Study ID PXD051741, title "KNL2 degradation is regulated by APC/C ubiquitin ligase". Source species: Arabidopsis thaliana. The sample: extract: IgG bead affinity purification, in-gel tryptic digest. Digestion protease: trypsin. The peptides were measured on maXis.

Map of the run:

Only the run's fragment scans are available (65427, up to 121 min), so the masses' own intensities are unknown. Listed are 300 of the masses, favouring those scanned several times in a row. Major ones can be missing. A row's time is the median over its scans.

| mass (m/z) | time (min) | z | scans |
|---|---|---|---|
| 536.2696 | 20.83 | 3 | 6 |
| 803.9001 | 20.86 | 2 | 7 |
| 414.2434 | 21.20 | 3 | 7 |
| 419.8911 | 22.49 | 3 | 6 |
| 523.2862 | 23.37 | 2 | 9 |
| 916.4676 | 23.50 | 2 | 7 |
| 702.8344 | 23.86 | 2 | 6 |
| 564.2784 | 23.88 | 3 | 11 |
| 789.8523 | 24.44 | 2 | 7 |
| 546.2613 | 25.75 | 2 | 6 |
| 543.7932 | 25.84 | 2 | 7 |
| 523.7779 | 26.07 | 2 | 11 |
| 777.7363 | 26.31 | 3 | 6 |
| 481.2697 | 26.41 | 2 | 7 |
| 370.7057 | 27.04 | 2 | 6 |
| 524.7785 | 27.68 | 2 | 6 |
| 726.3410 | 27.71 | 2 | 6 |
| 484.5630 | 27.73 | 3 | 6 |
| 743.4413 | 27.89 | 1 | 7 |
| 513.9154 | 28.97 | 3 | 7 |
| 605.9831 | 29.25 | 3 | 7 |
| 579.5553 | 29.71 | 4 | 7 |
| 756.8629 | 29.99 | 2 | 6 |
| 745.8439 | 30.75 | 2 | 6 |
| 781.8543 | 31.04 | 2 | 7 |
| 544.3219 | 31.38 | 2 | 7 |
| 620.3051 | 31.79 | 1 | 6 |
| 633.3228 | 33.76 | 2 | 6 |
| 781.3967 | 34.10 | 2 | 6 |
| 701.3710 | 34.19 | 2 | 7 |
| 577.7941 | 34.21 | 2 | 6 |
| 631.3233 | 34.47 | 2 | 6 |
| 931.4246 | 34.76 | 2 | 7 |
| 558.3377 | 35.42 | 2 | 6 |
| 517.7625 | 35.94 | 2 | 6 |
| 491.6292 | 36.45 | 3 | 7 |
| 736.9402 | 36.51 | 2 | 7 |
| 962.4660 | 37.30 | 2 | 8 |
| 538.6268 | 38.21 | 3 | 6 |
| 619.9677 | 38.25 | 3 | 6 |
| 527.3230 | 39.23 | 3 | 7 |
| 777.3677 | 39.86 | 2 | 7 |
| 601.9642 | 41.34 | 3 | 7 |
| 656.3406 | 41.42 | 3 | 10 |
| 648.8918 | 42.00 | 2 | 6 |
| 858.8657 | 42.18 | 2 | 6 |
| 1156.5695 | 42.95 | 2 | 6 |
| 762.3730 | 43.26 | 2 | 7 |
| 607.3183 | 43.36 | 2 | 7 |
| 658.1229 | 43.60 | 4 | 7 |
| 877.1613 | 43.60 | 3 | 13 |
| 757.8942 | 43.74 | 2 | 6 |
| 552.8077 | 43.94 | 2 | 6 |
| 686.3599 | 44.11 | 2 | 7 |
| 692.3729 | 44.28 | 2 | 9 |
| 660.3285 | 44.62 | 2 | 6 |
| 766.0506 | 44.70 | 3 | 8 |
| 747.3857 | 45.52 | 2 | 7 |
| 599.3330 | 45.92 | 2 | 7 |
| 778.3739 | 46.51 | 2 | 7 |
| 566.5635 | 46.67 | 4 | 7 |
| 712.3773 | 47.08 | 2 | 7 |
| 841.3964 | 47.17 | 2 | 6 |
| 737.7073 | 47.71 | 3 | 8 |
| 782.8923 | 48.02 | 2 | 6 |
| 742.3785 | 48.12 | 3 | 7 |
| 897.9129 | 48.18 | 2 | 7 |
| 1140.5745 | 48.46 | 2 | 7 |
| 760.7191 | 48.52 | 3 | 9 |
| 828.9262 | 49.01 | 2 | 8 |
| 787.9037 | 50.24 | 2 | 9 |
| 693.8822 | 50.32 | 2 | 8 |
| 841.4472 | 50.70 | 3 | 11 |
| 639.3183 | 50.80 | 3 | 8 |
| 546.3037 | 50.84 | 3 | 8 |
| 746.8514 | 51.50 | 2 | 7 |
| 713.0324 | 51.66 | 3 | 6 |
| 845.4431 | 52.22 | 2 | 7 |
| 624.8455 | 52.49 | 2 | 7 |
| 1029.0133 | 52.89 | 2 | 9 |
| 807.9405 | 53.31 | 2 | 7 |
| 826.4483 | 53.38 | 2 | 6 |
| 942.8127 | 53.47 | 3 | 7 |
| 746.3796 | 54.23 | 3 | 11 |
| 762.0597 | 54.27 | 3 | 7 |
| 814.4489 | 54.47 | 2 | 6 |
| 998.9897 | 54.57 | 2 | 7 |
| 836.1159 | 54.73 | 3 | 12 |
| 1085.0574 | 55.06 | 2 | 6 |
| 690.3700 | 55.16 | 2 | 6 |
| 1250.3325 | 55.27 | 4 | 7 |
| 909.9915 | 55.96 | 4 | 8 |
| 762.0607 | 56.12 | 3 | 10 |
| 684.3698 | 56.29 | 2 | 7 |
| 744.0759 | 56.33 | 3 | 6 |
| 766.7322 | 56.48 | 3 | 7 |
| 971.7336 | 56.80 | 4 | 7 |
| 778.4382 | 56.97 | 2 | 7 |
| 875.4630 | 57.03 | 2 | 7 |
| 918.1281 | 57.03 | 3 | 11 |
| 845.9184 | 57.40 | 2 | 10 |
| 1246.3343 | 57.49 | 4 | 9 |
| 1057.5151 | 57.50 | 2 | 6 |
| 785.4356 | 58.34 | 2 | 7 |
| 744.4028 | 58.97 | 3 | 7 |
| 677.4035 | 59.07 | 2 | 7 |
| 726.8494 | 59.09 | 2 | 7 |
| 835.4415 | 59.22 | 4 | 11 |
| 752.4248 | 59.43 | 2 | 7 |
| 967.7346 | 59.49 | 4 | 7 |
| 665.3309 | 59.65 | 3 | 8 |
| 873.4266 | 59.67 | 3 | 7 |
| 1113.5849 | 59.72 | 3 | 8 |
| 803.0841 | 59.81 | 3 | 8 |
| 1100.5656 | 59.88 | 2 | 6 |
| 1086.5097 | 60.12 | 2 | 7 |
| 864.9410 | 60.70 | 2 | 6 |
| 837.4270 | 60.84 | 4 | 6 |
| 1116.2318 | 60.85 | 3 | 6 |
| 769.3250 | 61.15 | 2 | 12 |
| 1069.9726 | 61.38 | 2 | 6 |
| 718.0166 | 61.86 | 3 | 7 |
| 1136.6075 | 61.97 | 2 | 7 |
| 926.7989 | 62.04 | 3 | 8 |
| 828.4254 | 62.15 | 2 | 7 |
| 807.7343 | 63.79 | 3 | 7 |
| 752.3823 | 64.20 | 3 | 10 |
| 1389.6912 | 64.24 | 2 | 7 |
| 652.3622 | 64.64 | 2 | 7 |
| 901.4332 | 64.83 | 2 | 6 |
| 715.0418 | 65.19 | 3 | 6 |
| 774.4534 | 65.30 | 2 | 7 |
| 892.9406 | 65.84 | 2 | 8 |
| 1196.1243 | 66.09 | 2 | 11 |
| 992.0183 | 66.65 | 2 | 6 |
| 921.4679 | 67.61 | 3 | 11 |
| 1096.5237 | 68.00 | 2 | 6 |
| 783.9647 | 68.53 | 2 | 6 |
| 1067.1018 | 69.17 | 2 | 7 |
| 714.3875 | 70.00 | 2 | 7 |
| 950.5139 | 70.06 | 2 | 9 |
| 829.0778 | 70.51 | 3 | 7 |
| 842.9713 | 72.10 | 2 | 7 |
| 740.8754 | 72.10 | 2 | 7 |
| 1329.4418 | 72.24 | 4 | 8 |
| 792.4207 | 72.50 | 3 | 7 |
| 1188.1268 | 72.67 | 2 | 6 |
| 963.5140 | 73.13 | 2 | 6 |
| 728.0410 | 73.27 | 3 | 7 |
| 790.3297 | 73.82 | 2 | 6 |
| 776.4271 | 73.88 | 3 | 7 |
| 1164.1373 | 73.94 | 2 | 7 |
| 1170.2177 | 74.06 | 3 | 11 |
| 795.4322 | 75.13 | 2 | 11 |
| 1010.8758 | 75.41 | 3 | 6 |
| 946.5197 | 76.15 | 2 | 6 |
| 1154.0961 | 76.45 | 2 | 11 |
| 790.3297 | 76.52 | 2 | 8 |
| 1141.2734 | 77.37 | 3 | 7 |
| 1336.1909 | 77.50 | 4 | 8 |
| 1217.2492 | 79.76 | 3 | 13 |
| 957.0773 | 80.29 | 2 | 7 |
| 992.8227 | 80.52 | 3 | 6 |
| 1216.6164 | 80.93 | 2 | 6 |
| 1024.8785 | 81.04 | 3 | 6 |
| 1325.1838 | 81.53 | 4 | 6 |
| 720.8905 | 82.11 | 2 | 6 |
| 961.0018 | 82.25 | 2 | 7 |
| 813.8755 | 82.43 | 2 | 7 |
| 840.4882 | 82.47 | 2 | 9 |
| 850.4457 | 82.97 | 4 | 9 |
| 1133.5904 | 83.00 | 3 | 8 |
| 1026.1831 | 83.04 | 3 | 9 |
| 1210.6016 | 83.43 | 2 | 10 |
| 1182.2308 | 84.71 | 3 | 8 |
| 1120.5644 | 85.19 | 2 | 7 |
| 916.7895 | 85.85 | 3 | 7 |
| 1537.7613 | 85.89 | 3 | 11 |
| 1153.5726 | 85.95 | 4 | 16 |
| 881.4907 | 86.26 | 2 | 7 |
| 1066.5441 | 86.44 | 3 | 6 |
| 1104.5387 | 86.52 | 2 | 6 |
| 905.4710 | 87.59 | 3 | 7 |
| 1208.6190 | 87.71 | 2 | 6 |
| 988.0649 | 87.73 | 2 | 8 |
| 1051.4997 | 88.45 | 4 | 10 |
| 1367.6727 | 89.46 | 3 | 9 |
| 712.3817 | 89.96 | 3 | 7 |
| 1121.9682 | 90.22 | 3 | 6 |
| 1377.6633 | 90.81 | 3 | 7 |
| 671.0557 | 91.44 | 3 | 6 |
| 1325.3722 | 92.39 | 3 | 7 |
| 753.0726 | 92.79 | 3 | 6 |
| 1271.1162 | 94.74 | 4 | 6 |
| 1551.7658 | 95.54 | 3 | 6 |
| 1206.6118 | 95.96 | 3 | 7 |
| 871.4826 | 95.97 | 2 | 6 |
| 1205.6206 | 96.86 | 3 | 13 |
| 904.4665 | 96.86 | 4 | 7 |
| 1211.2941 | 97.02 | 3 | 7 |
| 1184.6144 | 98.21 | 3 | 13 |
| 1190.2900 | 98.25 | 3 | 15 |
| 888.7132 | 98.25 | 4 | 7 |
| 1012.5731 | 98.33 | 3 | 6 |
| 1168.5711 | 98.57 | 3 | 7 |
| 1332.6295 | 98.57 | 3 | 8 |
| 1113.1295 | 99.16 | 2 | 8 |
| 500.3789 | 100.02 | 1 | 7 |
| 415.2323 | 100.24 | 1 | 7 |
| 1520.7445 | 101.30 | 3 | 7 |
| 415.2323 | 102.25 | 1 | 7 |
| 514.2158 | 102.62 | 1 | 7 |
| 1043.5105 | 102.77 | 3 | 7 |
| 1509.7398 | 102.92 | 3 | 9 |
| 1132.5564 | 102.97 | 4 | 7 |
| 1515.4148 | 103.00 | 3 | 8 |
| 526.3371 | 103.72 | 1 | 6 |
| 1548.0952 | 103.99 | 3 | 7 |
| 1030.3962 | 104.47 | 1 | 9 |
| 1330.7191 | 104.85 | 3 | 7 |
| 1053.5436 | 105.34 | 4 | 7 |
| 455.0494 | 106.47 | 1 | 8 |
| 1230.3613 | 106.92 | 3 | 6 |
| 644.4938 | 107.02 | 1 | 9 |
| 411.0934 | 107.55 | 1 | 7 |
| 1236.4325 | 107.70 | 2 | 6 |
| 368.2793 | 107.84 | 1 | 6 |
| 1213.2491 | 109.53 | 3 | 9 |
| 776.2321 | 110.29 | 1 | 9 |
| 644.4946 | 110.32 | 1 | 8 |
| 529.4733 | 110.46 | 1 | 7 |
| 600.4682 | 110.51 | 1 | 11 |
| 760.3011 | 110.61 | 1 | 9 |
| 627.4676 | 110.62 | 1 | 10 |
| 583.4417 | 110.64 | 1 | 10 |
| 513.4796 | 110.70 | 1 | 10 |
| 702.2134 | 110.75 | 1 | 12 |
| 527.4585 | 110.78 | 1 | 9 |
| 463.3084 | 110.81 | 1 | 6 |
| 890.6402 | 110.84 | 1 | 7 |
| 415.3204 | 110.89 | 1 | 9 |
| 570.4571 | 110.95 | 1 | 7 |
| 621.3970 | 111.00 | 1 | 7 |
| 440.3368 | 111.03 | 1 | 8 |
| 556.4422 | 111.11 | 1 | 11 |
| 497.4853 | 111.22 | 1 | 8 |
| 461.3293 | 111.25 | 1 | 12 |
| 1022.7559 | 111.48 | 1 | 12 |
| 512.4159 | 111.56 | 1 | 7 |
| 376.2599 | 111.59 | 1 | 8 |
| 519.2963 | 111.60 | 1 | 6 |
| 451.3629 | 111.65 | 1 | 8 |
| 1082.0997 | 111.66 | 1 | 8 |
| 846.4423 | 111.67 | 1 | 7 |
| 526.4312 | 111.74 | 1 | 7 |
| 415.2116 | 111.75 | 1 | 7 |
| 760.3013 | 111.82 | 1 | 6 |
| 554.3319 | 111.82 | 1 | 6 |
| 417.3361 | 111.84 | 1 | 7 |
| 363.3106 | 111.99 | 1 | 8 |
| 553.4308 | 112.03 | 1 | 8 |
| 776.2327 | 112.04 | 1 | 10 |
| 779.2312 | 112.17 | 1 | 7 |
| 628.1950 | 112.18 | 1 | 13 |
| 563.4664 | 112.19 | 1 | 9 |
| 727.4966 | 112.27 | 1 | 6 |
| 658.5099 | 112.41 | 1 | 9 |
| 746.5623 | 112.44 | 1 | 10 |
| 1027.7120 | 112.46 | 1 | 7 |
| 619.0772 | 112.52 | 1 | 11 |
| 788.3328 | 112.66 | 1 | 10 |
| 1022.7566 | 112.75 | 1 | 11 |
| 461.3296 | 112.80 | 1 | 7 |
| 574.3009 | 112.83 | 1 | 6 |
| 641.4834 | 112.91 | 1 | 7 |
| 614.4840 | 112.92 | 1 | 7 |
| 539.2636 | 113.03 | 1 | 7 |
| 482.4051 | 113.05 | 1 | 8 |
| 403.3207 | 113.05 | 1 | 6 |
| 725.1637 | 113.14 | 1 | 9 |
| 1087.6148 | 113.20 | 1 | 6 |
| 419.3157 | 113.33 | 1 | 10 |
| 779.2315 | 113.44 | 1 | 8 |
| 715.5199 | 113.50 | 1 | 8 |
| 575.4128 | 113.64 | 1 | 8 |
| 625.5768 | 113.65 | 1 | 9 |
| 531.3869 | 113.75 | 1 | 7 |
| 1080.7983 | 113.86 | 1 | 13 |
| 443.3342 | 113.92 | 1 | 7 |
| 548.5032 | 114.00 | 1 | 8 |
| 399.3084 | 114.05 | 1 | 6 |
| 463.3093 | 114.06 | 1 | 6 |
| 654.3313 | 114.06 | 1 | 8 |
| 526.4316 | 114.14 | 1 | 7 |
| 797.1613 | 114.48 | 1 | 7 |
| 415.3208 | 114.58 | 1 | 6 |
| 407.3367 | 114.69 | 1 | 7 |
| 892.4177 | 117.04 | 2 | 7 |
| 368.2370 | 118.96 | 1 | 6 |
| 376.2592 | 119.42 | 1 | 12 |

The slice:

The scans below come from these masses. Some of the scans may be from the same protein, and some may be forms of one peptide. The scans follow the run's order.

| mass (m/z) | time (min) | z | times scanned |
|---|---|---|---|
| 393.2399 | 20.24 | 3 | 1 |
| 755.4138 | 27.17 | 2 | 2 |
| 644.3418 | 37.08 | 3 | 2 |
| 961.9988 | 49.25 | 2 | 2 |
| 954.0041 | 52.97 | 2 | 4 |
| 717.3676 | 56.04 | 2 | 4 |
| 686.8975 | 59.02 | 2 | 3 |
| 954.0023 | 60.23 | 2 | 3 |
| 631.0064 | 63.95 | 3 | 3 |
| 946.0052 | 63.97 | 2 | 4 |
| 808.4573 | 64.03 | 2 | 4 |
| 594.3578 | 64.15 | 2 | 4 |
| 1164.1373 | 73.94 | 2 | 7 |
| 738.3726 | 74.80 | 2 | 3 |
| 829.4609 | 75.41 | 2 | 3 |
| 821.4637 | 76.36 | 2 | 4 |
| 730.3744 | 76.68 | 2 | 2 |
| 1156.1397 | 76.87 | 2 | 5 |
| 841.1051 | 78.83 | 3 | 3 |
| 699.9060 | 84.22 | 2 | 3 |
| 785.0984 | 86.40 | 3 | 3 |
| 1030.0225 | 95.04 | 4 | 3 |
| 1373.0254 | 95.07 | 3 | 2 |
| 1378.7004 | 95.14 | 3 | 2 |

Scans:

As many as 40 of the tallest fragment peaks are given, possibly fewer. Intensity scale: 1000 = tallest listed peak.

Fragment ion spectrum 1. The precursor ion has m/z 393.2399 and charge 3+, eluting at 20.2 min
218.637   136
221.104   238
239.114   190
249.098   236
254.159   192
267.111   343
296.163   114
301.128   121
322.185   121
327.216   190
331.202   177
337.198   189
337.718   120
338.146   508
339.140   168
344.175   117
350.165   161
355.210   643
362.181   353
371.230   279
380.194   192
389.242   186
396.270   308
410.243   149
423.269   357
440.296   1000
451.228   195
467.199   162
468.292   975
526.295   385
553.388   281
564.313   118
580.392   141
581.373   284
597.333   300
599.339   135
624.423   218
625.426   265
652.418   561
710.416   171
Interpreted peaks:
389.242: y3
526.295: y4
597.333: y5
710.416: y6
254.159: b2
355.210: b3
468.292: b4
581.373: b5
652.418: b6
371.230: y3-H2O
337.198: b3-H2O
327.216: a3
440.296: a4
322.185: internal LAH
338.146: internal AHE
362.181: internal HEI-H2O
380.194: internal HEI
451.228: internal LAHE
Interpretation: RPTILAHEIK (confidence 0.99)
Protein: Beta-adaptin-like protein B (BETAB-AD, Q9SUS3) (or a close relative)

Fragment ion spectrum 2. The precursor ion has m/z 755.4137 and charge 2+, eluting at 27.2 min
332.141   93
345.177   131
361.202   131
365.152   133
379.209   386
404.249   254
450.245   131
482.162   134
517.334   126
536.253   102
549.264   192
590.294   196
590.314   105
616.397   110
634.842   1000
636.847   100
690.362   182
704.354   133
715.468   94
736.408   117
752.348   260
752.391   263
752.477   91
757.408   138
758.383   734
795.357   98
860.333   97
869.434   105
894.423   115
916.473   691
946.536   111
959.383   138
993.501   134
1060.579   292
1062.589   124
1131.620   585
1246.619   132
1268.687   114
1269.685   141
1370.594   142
Interpreted peaks:
404.249: y4
517.334: y5
616.397: y6
715.468: y7
946.536: y9
1060.579: y10
1131.620: y11
1268.687: y12
634.842: y12^2+
379.209: b3
450.245: b4
795.357: b7
894.423: b8
993.501: b9
690.362: y13-NH3^2+
361.202: b3-H2O
1269.685: y12 M+1
Interpretation: LQHANC[Carbamidomethyl]AVVLSAVK (confidence 0.99)
Protein: Beta-adaptin-like protein B (BETAB-AD, Q9SUS3) (or a close relative)

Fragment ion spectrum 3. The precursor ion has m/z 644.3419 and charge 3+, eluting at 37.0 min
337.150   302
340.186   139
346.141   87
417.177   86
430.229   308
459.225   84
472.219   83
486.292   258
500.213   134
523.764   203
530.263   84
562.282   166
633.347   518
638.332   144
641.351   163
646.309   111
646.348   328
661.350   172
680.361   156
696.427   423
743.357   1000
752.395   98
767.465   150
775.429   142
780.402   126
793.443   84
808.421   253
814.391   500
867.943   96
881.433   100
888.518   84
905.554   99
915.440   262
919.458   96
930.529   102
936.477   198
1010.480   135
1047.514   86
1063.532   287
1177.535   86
Interpreted peaks: no ion series assigned
Interpretation: unknown

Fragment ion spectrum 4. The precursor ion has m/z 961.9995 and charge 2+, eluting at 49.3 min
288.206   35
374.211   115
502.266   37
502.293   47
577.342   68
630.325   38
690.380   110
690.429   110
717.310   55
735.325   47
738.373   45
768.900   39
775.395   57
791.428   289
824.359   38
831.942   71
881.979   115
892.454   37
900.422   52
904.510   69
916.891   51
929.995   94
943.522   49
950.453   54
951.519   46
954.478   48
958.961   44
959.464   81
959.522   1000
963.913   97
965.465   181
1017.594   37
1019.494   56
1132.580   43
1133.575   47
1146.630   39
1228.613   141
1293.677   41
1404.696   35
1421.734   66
Interpreted peaks:
288.206: y2
502.293: y4
690.380: y6
791.428: y7
904.510: y8
1017.594: y9
1146.630: y10
1293.677: y11
1421.734: y12
775.395: y13^2+
831.942: y14^2+
374.211: b3
502.266: b4
630.325: b5
1019.494: b8
1132.580: b9
1404.696: b12-NH3
1133.575: b9 M+1
Interpretation: M[Oxidation]ILQQM[Oxidation]ELITSTDVIR (confidence 0.99)
Protein: Beta-adaptin-like protein B (BETAB-AD, Q9SUS3) (or a close relative)

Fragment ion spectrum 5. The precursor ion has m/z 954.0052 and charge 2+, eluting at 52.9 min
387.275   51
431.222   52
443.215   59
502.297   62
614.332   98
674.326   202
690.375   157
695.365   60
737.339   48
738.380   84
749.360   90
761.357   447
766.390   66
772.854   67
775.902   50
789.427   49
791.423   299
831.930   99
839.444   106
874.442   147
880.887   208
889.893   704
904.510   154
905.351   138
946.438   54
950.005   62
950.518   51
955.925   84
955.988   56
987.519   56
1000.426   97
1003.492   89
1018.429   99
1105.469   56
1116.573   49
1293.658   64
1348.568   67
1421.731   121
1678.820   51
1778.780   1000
Relative to scan 4, this peptide measures about 15.99 Da lighter. The peaks in common include scan 4's y4, y6, y7, y8, y11, y12 and y14^2+. Moved by the same mass: that scan's b5 to 614.332, b8 to 1003.492, b9 to 1116.573.
Interpreted peaks:
387.275: y3
502.297: y4
690.375: y6
791.423: y7
904.510: y8
1293.658: y11
1421.731: y12
831.930: y14^2+
614.332: b5
761.357: b6
1003.492: b8
1116.573: b9
766.390: y13-H2O^2+
Interpretation: MILQQM[Oxidation]ELITSTDVIR (confidence 0.99)
Protein: Beta-adaptin-like protein B (BETAB-AD, Q9SUS3) (or a close relative)

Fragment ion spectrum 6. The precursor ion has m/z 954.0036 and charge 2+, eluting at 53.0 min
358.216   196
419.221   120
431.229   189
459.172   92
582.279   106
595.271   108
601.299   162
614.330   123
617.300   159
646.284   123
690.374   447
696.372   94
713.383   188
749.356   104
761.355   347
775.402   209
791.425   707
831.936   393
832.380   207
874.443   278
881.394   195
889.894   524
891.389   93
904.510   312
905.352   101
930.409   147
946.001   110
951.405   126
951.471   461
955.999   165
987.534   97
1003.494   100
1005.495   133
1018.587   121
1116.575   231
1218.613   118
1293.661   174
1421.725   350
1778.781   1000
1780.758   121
The same precursor as scan 5 and at about the same time. Recurring here: scan 5's b8, b9, y6, y7, y8, y11, y12 and y14^2+.
Interpreted peaks:
690.374: y6
791.425: y7
904.510: y8
1293.661: y11
1421.725: y12
775.402: y13^2+
831.936: y14^2+
358.216: b3
614.330: b5
761.355: b6
1003.494: b8
1116.575: b9
Interpretation: MILQQM[Oxidation]ELITSTDVIR (confidence 0.99)
Protein: Beta-adaptin-like protein B (BETAB-AD, Q9SUS3) (or a close relative)

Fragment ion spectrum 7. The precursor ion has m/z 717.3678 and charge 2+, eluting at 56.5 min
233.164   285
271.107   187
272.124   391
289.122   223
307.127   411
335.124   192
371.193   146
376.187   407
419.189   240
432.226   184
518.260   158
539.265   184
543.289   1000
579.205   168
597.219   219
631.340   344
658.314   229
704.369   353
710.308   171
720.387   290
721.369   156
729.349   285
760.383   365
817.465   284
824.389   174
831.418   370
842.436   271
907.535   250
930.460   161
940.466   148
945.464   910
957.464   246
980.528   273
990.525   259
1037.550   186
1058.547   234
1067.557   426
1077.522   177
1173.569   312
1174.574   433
Interpreted peaks:
419.189: y3
518.260: y4
631.340: y5
760.383: y6
831.418: y7
945.464: y8
1058.547: y9
1173.569: y10
376.187: b3
233.164: a2
1174.574: y10 M+1
Interpretation: LFDINAELVEDR (confidence 0.99)
Protein: Beta-adaptin-like protein B (BETAB-AD, Q9SUS3) (or a close relative)

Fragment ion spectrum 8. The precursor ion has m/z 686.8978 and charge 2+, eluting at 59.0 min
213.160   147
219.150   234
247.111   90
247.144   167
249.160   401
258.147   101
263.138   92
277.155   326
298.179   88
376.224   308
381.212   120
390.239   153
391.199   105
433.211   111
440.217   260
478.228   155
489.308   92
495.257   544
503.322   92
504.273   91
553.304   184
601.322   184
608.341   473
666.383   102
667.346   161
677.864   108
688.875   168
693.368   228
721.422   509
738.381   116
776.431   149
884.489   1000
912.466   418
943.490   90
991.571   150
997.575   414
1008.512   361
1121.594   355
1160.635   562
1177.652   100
Interpreted peaks:
381.212: y3
495.257: y4
608.341: y5
721.422: y6
884.489: y7
997.575: y8
1160.635: y9
213.160: b2
376.224: b3
489.308: b4
478.228: y4-NH3
249.160: internal YL-CO
263.138: internal VY
277.155: internal YL
390.239: internal LYL
391.199: internal INY
440.217: internal YLY
503.322: internal LYLI
553.304: internal YLYL
Interpretation: LVYLYLINYAK (confidence 0.99)
Protein: Beta-adaptin-like protein B (BETAB-AD, Q9SUS3) (or a close relative)

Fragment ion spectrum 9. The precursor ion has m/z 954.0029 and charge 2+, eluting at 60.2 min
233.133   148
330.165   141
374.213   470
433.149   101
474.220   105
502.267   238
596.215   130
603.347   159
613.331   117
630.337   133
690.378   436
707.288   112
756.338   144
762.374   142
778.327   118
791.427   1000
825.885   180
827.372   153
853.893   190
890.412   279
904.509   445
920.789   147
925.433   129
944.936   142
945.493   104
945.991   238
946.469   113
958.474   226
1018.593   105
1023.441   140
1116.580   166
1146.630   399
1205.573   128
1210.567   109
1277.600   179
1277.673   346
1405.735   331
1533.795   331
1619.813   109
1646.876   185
Same precursor as scan 6, but 7 min later. A modification may sit on another residue here, which would move the fragments between the two sites. Shared peaks include that scan's b9, y6, y7 and y8.
Interpreted peaks:
603.347: y5
690.378: y6
791.427: y7
904.509: y8
1146.630: y10
1277.673: y11
1405.735: y12
1533.795: y13
1646.876: y14
374.213: b3
502.267: b4
890.412: b7
1116.580: b9
1619.813: b14
233.133: a2
945.493: prec-NH3^2+
Interpretation: M[Oxidation]ILQQMELITSTDVIR (confidence 0.99)
Protein: Beta-adaptin-like protein B (BETAB-AD, Q9SUS3) (or a close relative)

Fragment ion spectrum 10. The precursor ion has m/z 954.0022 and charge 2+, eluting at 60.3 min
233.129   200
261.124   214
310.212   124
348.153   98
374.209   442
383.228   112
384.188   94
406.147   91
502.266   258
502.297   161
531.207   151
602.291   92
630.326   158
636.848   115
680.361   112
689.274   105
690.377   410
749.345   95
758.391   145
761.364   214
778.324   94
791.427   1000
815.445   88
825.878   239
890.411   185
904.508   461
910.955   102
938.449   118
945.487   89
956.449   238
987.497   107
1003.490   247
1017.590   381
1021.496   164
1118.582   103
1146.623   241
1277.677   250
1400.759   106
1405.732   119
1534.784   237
Same precursor as scan 9 and at about the same time. Shared peaks include that scan's b3, b4, b7, y6, y7, y8, y10 and y11.
Interpreted peaks:
502.297: y4
690.377: y6
791.427: y7
904.508: y8
1017.590: y9
1146.623: y10
1277.677: y11
261.124: b2
374.209: b3
502.266: b4
630.326: b5
761.364: b6
890.411: b7
1003.490: b8
758.391: y13-H2O^2+
310.212: b3-CH4SO
233.129: a2
945.487: prec-NH3^2+
Interpretation: M[Oxidation]ILQQMELITSTDVIR (confidence 0.99)
Protein: Beta-adaptin-like protein B (BETAB-AD, Q9SUS3) (or a close relative)

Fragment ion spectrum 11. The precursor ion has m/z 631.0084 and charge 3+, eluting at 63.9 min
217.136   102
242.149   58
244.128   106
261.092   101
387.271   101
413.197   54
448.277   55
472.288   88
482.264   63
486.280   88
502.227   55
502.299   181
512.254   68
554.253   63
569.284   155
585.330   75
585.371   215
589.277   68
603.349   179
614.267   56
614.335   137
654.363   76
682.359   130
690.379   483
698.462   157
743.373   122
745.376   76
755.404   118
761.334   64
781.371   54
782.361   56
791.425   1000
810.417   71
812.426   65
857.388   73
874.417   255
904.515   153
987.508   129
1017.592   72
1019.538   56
Compared with scan 10, the neutral mass is about 15.99 Da lighter. Recurring here: that scan's y4, y6, y7, y8 and y9. Shifted by that mass: that scan's b4 to 486.280, b5 to 614.335, b6 to 745.376, b7 to 874.417, b8 to 987.508.
Interpreted peaks:
387.271: y3
502.299: y4
603.349: y5
690.379: y6
791.425: y7
904.515: y8
1017.592: y9
486.280: b4
614.335: b5
745.376: b6
874.417: b7
987.508: b8
585.330: y5-H2O
857.388: b7-NH3
217.136: a2
242.149: internal LQ
261.092: internal ME
Interpretation: MILQQMELITSTDVIR (confidence 0.99)
Protein: Beta-adaptin-like protein B (BETAB-AD, Q9SUS3) (or a close relative)

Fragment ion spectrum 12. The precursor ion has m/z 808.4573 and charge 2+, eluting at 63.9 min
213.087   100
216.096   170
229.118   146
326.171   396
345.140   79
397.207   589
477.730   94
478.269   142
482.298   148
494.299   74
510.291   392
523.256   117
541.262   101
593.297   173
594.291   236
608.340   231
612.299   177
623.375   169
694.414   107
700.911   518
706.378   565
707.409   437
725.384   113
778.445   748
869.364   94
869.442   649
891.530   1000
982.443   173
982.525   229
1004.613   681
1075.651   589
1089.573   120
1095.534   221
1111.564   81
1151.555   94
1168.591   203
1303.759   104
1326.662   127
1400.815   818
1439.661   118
Interpreted peaks:
494.299: y4
608.340: y5
707.409: y6
778.445: y7
891.530: y8
1004.613: y9
1075.651: y10
1303.759: y12
1400.815: y13
700.911: y13^2+
216.096: b2
541.262: b5
612.299: b6
725.384: b7
523.256: b5-H2O
594.291: b6-H2O
213.087: internal PD
326.171: internal PDL
397.207: internal PDLA
510.291: internal PDLAI
623.375: internal PDLAIL
Interpretation: SQPDLAILAVNTFVK (confidence 0.99)
Protein: Beta-adaptin-like protein B (BETAB-AD, Q9SUS3) (or a close relative)
Likely interfering peptide: VEESGEHTILGTGELYLDSIMK, charge 3, m/z 807.73; its peaks: b2 229.118, y4 478.269, y5 593.297, y6 706.378, b8 869.364, y7 869.442, b9 982.443, y8 982.525, b10 1095.534, y9 1111.564, y10 1168.591, y12 1326.662, b14 1439.661

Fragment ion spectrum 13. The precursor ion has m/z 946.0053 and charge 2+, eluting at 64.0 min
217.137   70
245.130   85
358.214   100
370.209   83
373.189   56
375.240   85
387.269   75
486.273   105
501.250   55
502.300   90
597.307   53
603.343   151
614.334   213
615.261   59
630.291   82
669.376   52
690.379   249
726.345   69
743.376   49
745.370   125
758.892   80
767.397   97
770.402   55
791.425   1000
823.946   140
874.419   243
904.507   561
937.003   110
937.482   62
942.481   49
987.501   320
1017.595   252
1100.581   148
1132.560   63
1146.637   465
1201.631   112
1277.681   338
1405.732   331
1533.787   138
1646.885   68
The same neutral mass as scan 11, at another charge and at about the same time. Shared peaks include that scan's b8, y3, y4, y5, y6, y7, y8 and y9.
Interpreted peaks:
387.269: y3
502.300: y4
603.343: y5
690.379: y6
791.425: y7
904.507: y8
1017.595: y9
1146.637: y10
1277.681: y11
1405.732: y12
1533.787: y13
767.397: y13^2+
1646.885: y14
823.946: y14^2+
245.130: b2
358.214: b3
486.273: b4
614.334: b5
745.370: b6
874.419: b7
987.501: b8
1100.581: b9
1201.631: b10
758.892: y13-NH3^2+
597.307: b5-NH3
217.137: a2
937.003: prec-H2O^2+
937.482: prec-NH3^2+
370.209: internal LQQ
501.250: internal LQQM
Interpretation: MILQQMELITSTDVIR (confidence 0.99)
Protein: Beta-adaptin-like protein B (BETAB-AD, Q9SUS3) (or a close relative)

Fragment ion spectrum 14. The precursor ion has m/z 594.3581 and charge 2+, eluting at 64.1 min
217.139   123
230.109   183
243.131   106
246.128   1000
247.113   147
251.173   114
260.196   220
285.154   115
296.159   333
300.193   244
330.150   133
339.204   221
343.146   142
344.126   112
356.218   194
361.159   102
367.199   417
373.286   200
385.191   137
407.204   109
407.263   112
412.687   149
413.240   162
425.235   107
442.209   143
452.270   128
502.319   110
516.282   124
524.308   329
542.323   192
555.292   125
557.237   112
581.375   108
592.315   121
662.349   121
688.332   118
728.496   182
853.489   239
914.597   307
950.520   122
Interpreted peaks:
260.196: y2
373.286: y3
502.319: y4
728.496: y6
914.597: y8
361.159: b3
343.146: b3-H2O
442.209: b4-H2O
555.292: b5-H2O
246.128: a2
300.193: internal ISV
356.218: internal LLE
Interpretation: C[Carbamidomethyl]ISVLLELIK (confidence 0.99)
Protein: Beta-adaptin-like protein B (BETAB-AD, Q9SUS3) (or a close relative)

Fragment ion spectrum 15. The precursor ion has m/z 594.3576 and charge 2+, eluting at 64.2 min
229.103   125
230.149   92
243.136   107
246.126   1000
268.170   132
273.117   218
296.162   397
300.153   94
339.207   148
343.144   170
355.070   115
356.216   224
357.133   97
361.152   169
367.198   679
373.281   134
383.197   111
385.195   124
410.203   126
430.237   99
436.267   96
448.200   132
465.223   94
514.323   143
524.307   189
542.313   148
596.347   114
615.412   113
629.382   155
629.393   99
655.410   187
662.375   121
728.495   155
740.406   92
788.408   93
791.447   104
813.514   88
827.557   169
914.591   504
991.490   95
Same precursor as scan 14 and at about the same time. Recurring here: scan 14's b3, y3, y6 and y8.
Interpreted peaks:
373.281: y3
615.412: y5
728.495: y6
827.557: y7
914.591: y8
361.152: b3
343.144: b3-H2O
246.126: a2
356.216: internal LLE
Interpretation: C[Carbamidomethyl]ISVLLELIK (confidence 0.99)
Protein: Beta-adaptin-like protein B (BETAB-AD, Q9SUS3) (or a close relative)

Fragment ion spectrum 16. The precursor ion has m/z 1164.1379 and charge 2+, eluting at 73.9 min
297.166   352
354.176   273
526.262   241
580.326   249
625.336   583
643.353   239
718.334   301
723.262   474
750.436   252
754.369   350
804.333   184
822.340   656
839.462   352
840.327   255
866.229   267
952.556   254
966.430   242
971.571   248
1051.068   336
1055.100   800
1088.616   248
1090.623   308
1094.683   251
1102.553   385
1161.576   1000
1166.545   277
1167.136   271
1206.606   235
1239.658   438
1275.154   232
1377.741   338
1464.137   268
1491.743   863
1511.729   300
Interpreted peaks:
1088.616: y9
1055.100: y19^2+
1090.623: y20^2+
526.262: b5
625.336: b6
839.462: b8
952.556: b9
1239.658: b12
Interpretation: M[Oxidation]APPLVTLLSAEPEIQYVALR (confidence 0.90)
Protein: Beta-adaptin-like protein B (BETAB-AD, Q9SUS3) (or a close relative)

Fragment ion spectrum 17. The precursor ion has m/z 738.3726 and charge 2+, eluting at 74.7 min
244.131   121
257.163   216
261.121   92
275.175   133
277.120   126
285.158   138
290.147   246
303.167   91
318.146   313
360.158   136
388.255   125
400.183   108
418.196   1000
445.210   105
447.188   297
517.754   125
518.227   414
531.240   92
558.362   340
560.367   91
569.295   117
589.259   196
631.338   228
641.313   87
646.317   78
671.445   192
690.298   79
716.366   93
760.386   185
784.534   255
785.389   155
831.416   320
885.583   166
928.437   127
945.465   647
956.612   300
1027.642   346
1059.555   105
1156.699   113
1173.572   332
Compared with scan 7, this peptide measures about 42.01 Da heavier. Shared peaks include scan 7's y5, y6, y7, y8 and y10. Shifted by that mass: that scan's b3 to 418.196.
Interpreted peaks:
290.147: y2
631.338: y5
760.386: y6
831.416: y7
945.465: y8
1173.572: y10
303.167: b2
418.196: b3
716.366: b6
928.437: y8-NH3
285.158: b2-H2O
400.183: b3-H2O
275.175: a2
Interpretation: [Acetyl]-LFDINAELVEDR (confidence 0.85)
Protein: Beta-adaptin-like protein B (BETAB-AD, Q9SUS3) (or a close relative)

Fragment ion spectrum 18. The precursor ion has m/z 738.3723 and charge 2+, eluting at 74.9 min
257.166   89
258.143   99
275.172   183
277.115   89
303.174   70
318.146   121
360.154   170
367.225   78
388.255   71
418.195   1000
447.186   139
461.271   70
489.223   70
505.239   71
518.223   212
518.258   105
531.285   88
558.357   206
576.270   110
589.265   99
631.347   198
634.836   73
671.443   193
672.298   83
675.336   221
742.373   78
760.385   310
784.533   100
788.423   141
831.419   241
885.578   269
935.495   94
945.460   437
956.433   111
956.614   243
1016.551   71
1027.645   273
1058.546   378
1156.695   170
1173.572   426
The same precursor as scan 17 and at about the same time. Recurring here: scan 17's b2, b3, y5, y6, y7, y8 and y10.
Interpreted peaks:
518.258: y4
631.347: y5
760.385: y6
831.419: y7
945.460: y8
1058.546: y9
1173.572: y10
303.174: b2
418.195: b3
531.285: b4
742.373: y6-H2O
275.172: a2
Interpretation: [Acetyl]-LFDINAELVEDR (confidence 0.85)
Protein: Beta-adaptin-like protein B (BETAB-AD, Q9SUS3) (or a close relative)

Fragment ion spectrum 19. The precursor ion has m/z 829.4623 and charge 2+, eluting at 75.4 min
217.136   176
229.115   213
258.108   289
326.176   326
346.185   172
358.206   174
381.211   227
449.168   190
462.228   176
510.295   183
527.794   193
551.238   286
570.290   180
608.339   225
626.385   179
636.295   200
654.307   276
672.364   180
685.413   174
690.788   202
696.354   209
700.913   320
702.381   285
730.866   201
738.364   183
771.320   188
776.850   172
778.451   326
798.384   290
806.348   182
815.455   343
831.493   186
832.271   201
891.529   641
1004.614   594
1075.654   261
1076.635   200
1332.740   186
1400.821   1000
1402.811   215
Interpreted peaks:
608.339: y5
778.451: y7
891.529: y8
1004.614: y9
1075.654: y10
1400.821: y13
700.913: y13^2+
258.108: b2
654.307: b6
381.211: y7-NH3^2+
636.295: b6-H2O
510.295: internal PDLAI
Interpretation: [Acetyl]-SQPDLAILAVNTFVK (confidence 0.35)
Protein: Beta-adaptin-like protein B (BETAB-AD, Q9SUS3) (or a close relative), if the peptide is right

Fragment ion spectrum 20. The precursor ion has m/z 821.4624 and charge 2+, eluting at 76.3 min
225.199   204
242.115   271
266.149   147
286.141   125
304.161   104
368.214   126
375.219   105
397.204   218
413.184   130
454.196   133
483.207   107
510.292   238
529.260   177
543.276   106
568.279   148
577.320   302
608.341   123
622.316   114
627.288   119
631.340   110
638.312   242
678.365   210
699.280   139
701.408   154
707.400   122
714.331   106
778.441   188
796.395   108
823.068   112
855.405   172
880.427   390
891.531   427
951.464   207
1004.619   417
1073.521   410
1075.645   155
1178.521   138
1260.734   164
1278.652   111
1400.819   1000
Relative to scan 12, this peptide measures about 26.01 Da heavier. Shared peaks include scan 12's y5, y6, y7, y8, y9, y10 and y13. Shifted by that mass: scan 12's b6 to 638.312.
Interpreted peaks:
608.341: y5
707.400: y6
778.441: y7
891.531: y8
1004.619: y9
1075.645: y10
1400.819: y13
242.115: b2
454.196: b4
638.312: b6
510.292: internal PDLAI
Interpretation: [Delta:H(2)C(2)]-SQPDLAILAVNTFVK (confidence 0.85)
Protein: Beta-adaptin-like protein B (BETAB-AD, Q9SUS3) (or a close relative)

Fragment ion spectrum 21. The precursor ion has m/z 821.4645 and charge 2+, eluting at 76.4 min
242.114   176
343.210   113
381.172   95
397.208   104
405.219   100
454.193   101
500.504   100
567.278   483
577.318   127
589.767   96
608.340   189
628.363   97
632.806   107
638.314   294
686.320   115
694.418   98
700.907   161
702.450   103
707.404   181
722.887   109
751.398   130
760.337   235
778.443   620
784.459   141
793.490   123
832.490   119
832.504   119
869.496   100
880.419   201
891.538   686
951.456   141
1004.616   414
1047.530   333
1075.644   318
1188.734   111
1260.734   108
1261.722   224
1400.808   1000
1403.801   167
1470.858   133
Same precursor as scan 20 and at about the same time. Shared peaks include that scan's b6, y5, y6, y7, y8, y9, y10 and y13.
Interpreted peaks:
608.340: y5
707.404: y6
778.443: y7
891.538: y8
1004.616: y9
1075.644: y10
1188.734: y11
1400.808: y13
700.907: y13^2+
242.114: b2
454.193: b4
567.278: b5
638.314: b6
751.398: b7
397.208: internal PDLA
Interpretation: [Delta:H(2)C(2)]-SQPDLAILAVNTFVK (confidence 0.85)
Protein: Beta-adaptin-like protein B (BETAB-AD, Q9SUS3) (or a close relative)

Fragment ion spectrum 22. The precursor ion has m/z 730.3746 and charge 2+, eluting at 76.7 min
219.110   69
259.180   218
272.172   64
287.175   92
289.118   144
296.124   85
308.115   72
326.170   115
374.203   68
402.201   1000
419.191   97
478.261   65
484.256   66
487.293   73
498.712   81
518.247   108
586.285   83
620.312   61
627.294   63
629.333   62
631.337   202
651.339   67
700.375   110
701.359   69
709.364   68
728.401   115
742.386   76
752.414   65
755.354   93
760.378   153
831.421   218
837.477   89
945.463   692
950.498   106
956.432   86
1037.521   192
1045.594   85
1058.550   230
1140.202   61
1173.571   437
Against scan 7, this peptide measures about 26.01 Da heavier. Shared peaks include scan 7's y3, y4, y5, y6, y7, y8, y9 and y10. Shifted by that mass: that scan's b3 to 402.201.
Interpreted peaks:
419.191: y3
518.247: y4
631.337: y5
760.378: y6
831.421: y7
945.463: y8
1058.550: y9
1173.571: y10
287.175: b2
402.201: b3
629.333: b5
700.375: b6
742.386: y6-H2O
259.180: a2
374.203: a3
Interpretation: [Delta:H(2)C(2)]-LFDINAELVEDR (confidence 0.85)
Protein: Beta-adaptin-like protein B (BETAB-AD, Q9SUS3) (or a close relative)

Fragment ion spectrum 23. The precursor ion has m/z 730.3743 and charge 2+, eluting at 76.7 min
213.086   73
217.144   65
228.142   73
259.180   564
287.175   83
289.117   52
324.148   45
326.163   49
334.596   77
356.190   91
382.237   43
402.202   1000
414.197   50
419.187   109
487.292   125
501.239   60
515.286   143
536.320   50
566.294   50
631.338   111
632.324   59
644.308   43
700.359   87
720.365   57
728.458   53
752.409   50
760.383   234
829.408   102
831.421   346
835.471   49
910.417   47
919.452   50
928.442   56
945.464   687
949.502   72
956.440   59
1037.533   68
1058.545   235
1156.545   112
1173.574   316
The same precursor as scan 22 and at about the same time. Recurring here: scan 22's b6, y3, y5, y6, y7, y8, y9 and y10.
Interpreted peaks:
419.187: y3
631.338: y5
760.383: y6
831.421: y7
945.464: y8
1058.545: y9
1173.574: y10
287.175: b2
402.202: b3
515.286: b4
700.359: b6
829.408: b7
928.442: y8-NH3
1156.545: y10-NH3
259.180: a2
487.292: a4
414.197: internal DINA
Interpretation: [Delta:H(2)C(2)]-LFDINAELVEDR (confidence 0.90)
Protein: Beta-adaptin-like protein B (BETAB-AD, Q9SUS3) (or a close relative)

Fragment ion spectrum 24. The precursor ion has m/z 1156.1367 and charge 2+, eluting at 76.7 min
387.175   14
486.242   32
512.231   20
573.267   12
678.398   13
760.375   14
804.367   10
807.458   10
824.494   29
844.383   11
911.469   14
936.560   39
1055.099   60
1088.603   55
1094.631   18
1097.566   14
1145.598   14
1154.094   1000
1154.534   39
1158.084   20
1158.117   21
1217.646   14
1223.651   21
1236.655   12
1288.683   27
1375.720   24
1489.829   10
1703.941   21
Relative to scan 16, this peptide measures about 16.00 Da lighter. Shared peaks include scan 16's y9 and y19^2+. Moved by the same mass: scan 16's b9 to 936.560, b12 to 1223.651.
Interpreted peaks:
1088.603: y9
1217.646: y10
1288.683: y11
1375.720: y12
1055.099: y19^2+
936.560: b9
1094.631: b11
1223.651: b12
Interpretation: MAPPLVTLLSAEPEIQYVALR (confidence 0.90)
Protein: Beta-adaptin-like protein B (BETAB-AD, Q9SUS3) (or a close relative)

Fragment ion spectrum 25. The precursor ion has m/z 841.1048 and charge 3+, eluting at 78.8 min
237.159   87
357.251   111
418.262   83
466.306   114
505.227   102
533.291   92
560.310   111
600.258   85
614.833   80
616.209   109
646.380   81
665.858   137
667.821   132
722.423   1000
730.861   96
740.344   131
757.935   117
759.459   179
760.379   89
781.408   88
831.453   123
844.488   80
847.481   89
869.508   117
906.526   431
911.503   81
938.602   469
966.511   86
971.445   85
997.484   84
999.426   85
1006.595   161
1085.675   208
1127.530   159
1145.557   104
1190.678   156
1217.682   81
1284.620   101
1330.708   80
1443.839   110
Interpreted peaks:
418.262: y4
533.291: y5
646.380: y6
759.459: y7
906.526: y8
1190.678: y11
1145.557: b10
1127.530: b10-H2O
Interpretation: LLTALNEC[Carbamidomethyl]TEWGQVFILDALSK (confidence 0.90)
Protein: Beta-adaptin-like protein B (BETAB-AD, Q9SUS3)

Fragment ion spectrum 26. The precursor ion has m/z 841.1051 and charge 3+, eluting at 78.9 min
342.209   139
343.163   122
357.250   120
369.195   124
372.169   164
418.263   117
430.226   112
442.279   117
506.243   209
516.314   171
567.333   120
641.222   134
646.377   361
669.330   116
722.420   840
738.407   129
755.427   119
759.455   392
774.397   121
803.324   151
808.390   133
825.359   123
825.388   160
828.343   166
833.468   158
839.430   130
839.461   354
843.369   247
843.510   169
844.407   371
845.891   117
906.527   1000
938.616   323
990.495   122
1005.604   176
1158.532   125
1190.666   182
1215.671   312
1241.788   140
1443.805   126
The same precursor as scan 25 and at about the same time. Shared peaks include that scan's y4, y6, y7, y8 and y11.
Interpreted peaks:
418.263: y4
646.377: y6
759.455: y7
906.527: y8
1005.604: y9
567.333: y10^2+
1190.666: y11
755.427: b7
738.407: b7-NH3
Interpretation: LLTALNEC[Carbamidomethyl]TEWGQVFILDALSK (confidence 0.90)
Protein: Beta-adaptin-like protein B (BETAB-AD, Q9SUS3)

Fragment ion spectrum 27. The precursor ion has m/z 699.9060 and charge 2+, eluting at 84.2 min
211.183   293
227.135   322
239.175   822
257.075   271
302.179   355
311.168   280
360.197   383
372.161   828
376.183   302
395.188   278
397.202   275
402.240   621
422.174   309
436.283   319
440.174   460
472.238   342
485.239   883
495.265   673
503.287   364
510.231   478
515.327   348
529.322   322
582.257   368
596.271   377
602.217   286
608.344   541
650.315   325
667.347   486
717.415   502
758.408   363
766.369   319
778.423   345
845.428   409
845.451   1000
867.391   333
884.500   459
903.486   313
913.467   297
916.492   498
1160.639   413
Compared with scan 8, the neutral mass is about 26.02 Da heavier. Recurring here: scan 8's y4, y5, y7 and y9. Moved by the same mass: that scan's b2 to 239.175, b3 to 402.240, b4 to 515.327.
Interpreted peaks:
495.265: y4
608.344: y5
884.500: y7
1160.639: y9
239.175: b2
402.240: b3
515.327: b4
211.183: a2
Interpretation: [Delta:H(2)C(2)]-LVYLYLINYAK (confidence 0.85)
Protein: Beta-adaptin-like protein B (BETAB-AD, Q9SUS3) (or a close relative)

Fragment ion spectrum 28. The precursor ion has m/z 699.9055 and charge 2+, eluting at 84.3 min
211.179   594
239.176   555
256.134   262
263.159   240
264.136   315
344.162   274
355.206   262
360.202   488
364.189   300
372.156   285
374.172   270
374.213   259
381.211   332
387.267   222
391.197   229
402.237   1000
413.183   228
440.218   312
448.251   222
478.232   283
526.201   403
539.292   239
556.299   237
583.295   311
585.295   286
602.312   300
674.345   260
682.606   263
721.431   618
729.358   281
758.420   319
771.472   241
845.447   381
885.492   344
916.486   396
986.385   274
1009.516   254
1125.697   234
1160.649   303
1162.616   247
Interpreted peaks:
381.211: y3
721.431: y6
1160.649: y9
239.176: b2
402.237: b3
364.189: y3-NH3
478.232: y4-NH3
211.179: a2
391.197: internal INY
440.218: internal YLY
Interpretation: [Delta:H(2)C(2)]-LVYLYLINYAK (confidence 0.25)
Protein: Beta-adaptin-like protein B (BETAB-AD, Q9SUS3) (or a close relative), if the peptide is right

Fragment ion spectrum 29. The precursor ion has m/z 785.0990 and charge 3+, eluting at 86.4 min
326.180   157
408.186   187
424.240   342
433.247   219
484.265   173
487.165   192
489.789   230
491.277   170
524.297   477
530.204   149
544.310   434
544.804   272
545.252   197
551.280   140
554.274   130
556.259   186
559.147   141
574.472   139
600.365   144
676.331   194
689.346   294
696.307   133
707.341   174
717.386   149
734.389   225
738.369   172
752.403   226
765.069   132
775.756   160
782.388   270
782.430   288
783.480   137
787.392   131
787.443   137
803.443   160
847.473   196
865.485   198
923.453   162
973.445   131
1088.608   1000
Interpreted peaks:
1088.608: y9
544.804: y9^2+
752.403: b7
865.485: b8
734.389: b7-H2O
847.473: b8-H2O
Interpretation: [Acetyl]-MAPPLVTLLSAEPEIQYVALR (confidence 0.30)
Protein: Beta-adaptin-like protein B (BETAB-AD, Q9SUS3) (or a close relative), if the peptide is right

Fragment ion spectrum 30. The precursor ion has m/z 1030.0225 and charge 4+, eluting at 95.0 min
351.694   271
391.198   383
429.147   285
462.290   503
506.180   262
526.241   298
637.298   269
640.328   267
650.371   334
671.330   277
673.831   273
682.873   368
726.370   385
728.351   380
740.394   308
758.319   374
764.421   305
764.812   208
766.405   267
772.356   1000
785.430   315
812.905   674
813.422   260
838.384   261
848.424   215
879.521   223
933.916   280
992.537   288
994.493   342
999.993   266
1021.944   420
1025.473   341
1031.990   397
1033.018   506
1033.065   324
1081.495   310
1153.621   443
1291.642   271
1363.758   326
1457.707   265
Interpreted peaks:
462.290: y4
650.371: y6
764.421: y7
1153.621: y10
1363.758: y12
772.356: b7
1081.495: b10-H2O
Interpretation: DLISDNNPMVVANAVAALAEIQENSSSPIFEINSTTLTK (confidence 0.60)
Protein: Beta-adaptin-like protein B (BETAB-AD, Q9SUS3), if the peptide is right

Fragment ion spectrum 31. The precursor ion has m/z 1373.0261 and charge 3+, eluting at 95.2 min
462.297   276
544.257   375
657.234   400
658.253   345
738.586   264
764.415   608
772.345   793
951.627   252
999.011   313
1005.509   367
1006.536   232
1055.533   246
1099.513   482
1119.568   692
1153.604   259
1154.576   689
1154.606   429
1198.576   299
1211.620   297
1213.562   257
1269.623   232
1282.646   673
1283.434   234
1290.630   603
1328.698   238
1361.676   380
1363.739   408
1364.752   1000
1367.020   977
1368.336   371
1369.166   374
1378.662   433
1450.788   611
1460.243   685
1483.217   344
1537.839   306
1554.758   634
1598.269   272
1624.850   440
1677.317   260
Interpreted peaks:
462.297: y4
764.415: y7
1006.536: y9
1153.604: y10
1363.739: y12
1450.788: y13
1537.839: y14
1624.850: y15
1119.568: y20^2+
1211.620: y22^2+
1282.646: y24^2+
1460.243: y28^2+
544.257: b5
772.345: b7
1099.513: b10
1198.576: b11
1269.623: b12
1367.020: prec-H2O^3+
Interpretation: DLISDNNPMVVANAVAALAEIQENSSSPIFEINSTTLTK (confidence 0.90)
Protein: Beta-adaptin-like protein B (BETAB-AD, Q9SUS3)

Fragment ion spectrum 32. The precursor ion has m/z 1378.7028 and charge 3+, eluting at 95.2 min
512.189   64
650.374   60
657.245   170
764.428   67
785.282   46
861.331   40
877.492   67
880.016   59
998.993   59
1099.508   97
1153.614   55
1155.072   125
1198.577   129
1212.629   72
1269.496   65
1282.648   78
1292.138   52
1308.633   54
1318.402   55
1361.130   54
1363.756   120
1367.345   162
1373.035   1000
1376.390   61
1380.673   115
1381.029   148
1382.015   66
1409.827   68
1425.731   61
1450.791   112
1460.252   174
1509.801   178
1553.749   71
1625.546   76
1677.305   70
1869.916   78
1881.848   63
Interpreted peaks:
650.374: y6
764.428: y7
877.492: y8
1153.614: y10
1363.756: y12
1450.791: y13
1155.072: y21^2+
1282.648: y24^2+
1460.252: y28^2+
1509.801: y29^2+
Interpretation: DLISDNNPM[Oxidation]VVANAVAALAEIQENSSSPIFEINSTTLTK picked at isotope +1 (confidence 0.75); alternatively DLISDNN[Deamidated]PM[Oxidation]VVANAVAALAEIQENSSSPIFEINSTTLTK (confidence 0.05); alternatively DLISDN[Deamidated]NPM[Oxidation]VVANAVAALAEIQENSSSPIFEINSTTLTK (confidence 0.05)
Protein: Beta-adaptin-like protein B (BETAB-AD, Q9SUS3)

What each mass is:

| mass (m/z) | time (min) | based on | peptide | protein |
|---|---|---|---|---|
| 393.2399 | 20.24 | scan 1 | RPTILAHEIK | BETAB-AD (or a close relative) |
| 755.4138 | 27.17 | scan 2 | LQHANC[Carbamidomethyl]AVVLSAVK | BETAB-AD (or a close relative) |
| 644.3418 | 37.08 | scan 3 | unknown | - |
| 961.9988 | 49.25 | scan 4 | M[Oxidation]ILQQM[Oxidation]ELITSTDVIR | BETAB-AD (or a close relative) |
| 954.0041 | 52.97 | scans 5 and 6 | MILQQM[Oxidation]ELITSTDVIR | BETAB-AD (or a close relative) |
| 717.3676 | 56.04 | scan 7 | LFDINAELVEDR | BETAB-AD (or a close relative) |
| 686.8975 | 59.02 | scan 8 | LVYLYLINYAK | BETAB-AD (or a close relative) |
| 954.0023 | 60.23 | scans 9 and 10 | M[Oxidation]ILQQMELITSTDVIR | BETAB-AD (or a close relative) |
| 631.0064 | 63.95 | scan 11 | MILQQMELITSTDVIR | BETAB-AD (or a close relative) |
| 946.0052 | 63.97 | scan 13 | MILQQMELITSTDVIR | BETAB-AD (or a close relative) |
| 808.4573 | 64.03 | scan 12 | SQPDLAILAVNTFVK | BETAB-AD (or a close relative) |
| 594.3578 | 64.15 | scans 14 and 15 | C[Carbamidomethyl]ISVLLELIK | BETAB-AD (or a close relative) |
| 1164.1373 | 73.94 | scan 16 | M[Oxidation]APPLVTLLSAEPEIQYVALR | BETAB-AD (or a close relative) |
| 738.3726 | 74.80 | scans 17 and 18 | [Acetyl]-LFDINAELVEDR | BETAB-AD (or a close relative) |
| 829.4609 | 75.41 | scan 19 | [Acetyl]-SQPDLAILAVNTFVK (only a guess) | BETAB-AD (or a close relative), if the peptide is right |
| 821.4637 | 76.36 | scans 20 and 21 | [Delta:H(2)C(2)]-SQPDLAILAVNTFVK | BETAB-AD (or a close relative) |
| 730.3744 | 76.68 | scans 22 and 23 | [Delta:H(2)C(2)]-LFDINAELVEDR | BETAB-AD (or a close relative) |
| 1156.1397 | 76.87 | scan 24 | MAPPLVTLLSAEPEIQYVALR | BETAB-AD (or a close relative) |
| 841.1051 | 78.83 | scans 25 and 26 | LLTALNEC[Carbamidomethyl]TEWGQVFILDALSK | BETAB-AD |
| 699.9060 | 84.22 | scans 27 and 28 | [Delta:H(2)C(2)]-LVYLYLINYAK | BETAB-AD (or a close relative) |
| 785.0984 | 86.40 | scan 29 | [Acetyl]-MAPPLVTLLSAEPEIQYVALR (only a guess) | BETAB-AD (or a close relative), if the peptide is right |
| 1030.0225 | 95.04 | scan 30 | DLISDNNPMVVANAVAALAEIQENSSSPIFEINSTTLTK (uncertain) | BETAB-AD, if the peptide is right |
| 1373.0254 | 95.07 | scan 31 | DLISDNNPMVVANAVAALAEIQENSSSPIFEINSTTLTK | BETAB-AD |
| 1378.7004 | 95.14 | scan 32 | DLISDNNPM[Oxidation]VVANAVAALAEIQENSSSPIFEINSTTLTK picked at isotope +1 (uncertain) | BETAB-AD |

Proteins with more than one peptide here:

- Scans 1, 2, 4, 5, 6, 7, 8, 9, 10, 11, 12, 13, 14, 15, 16, 17, 18, 20, 21, 22, 23, 24, 25, 26, 27, 31 and 32: 10 peptides of Beta-adaptin-like protein B (BETAB-AD, Q9SUS3). These scans cover residues 70-95, 150-161, 169-229, 249-278, 284-304, 313-322 and 391-400 of its 894 residues. 8 of the peptides could also come from a close relative. Scans 19, 28, 29 and 30 may belong here too.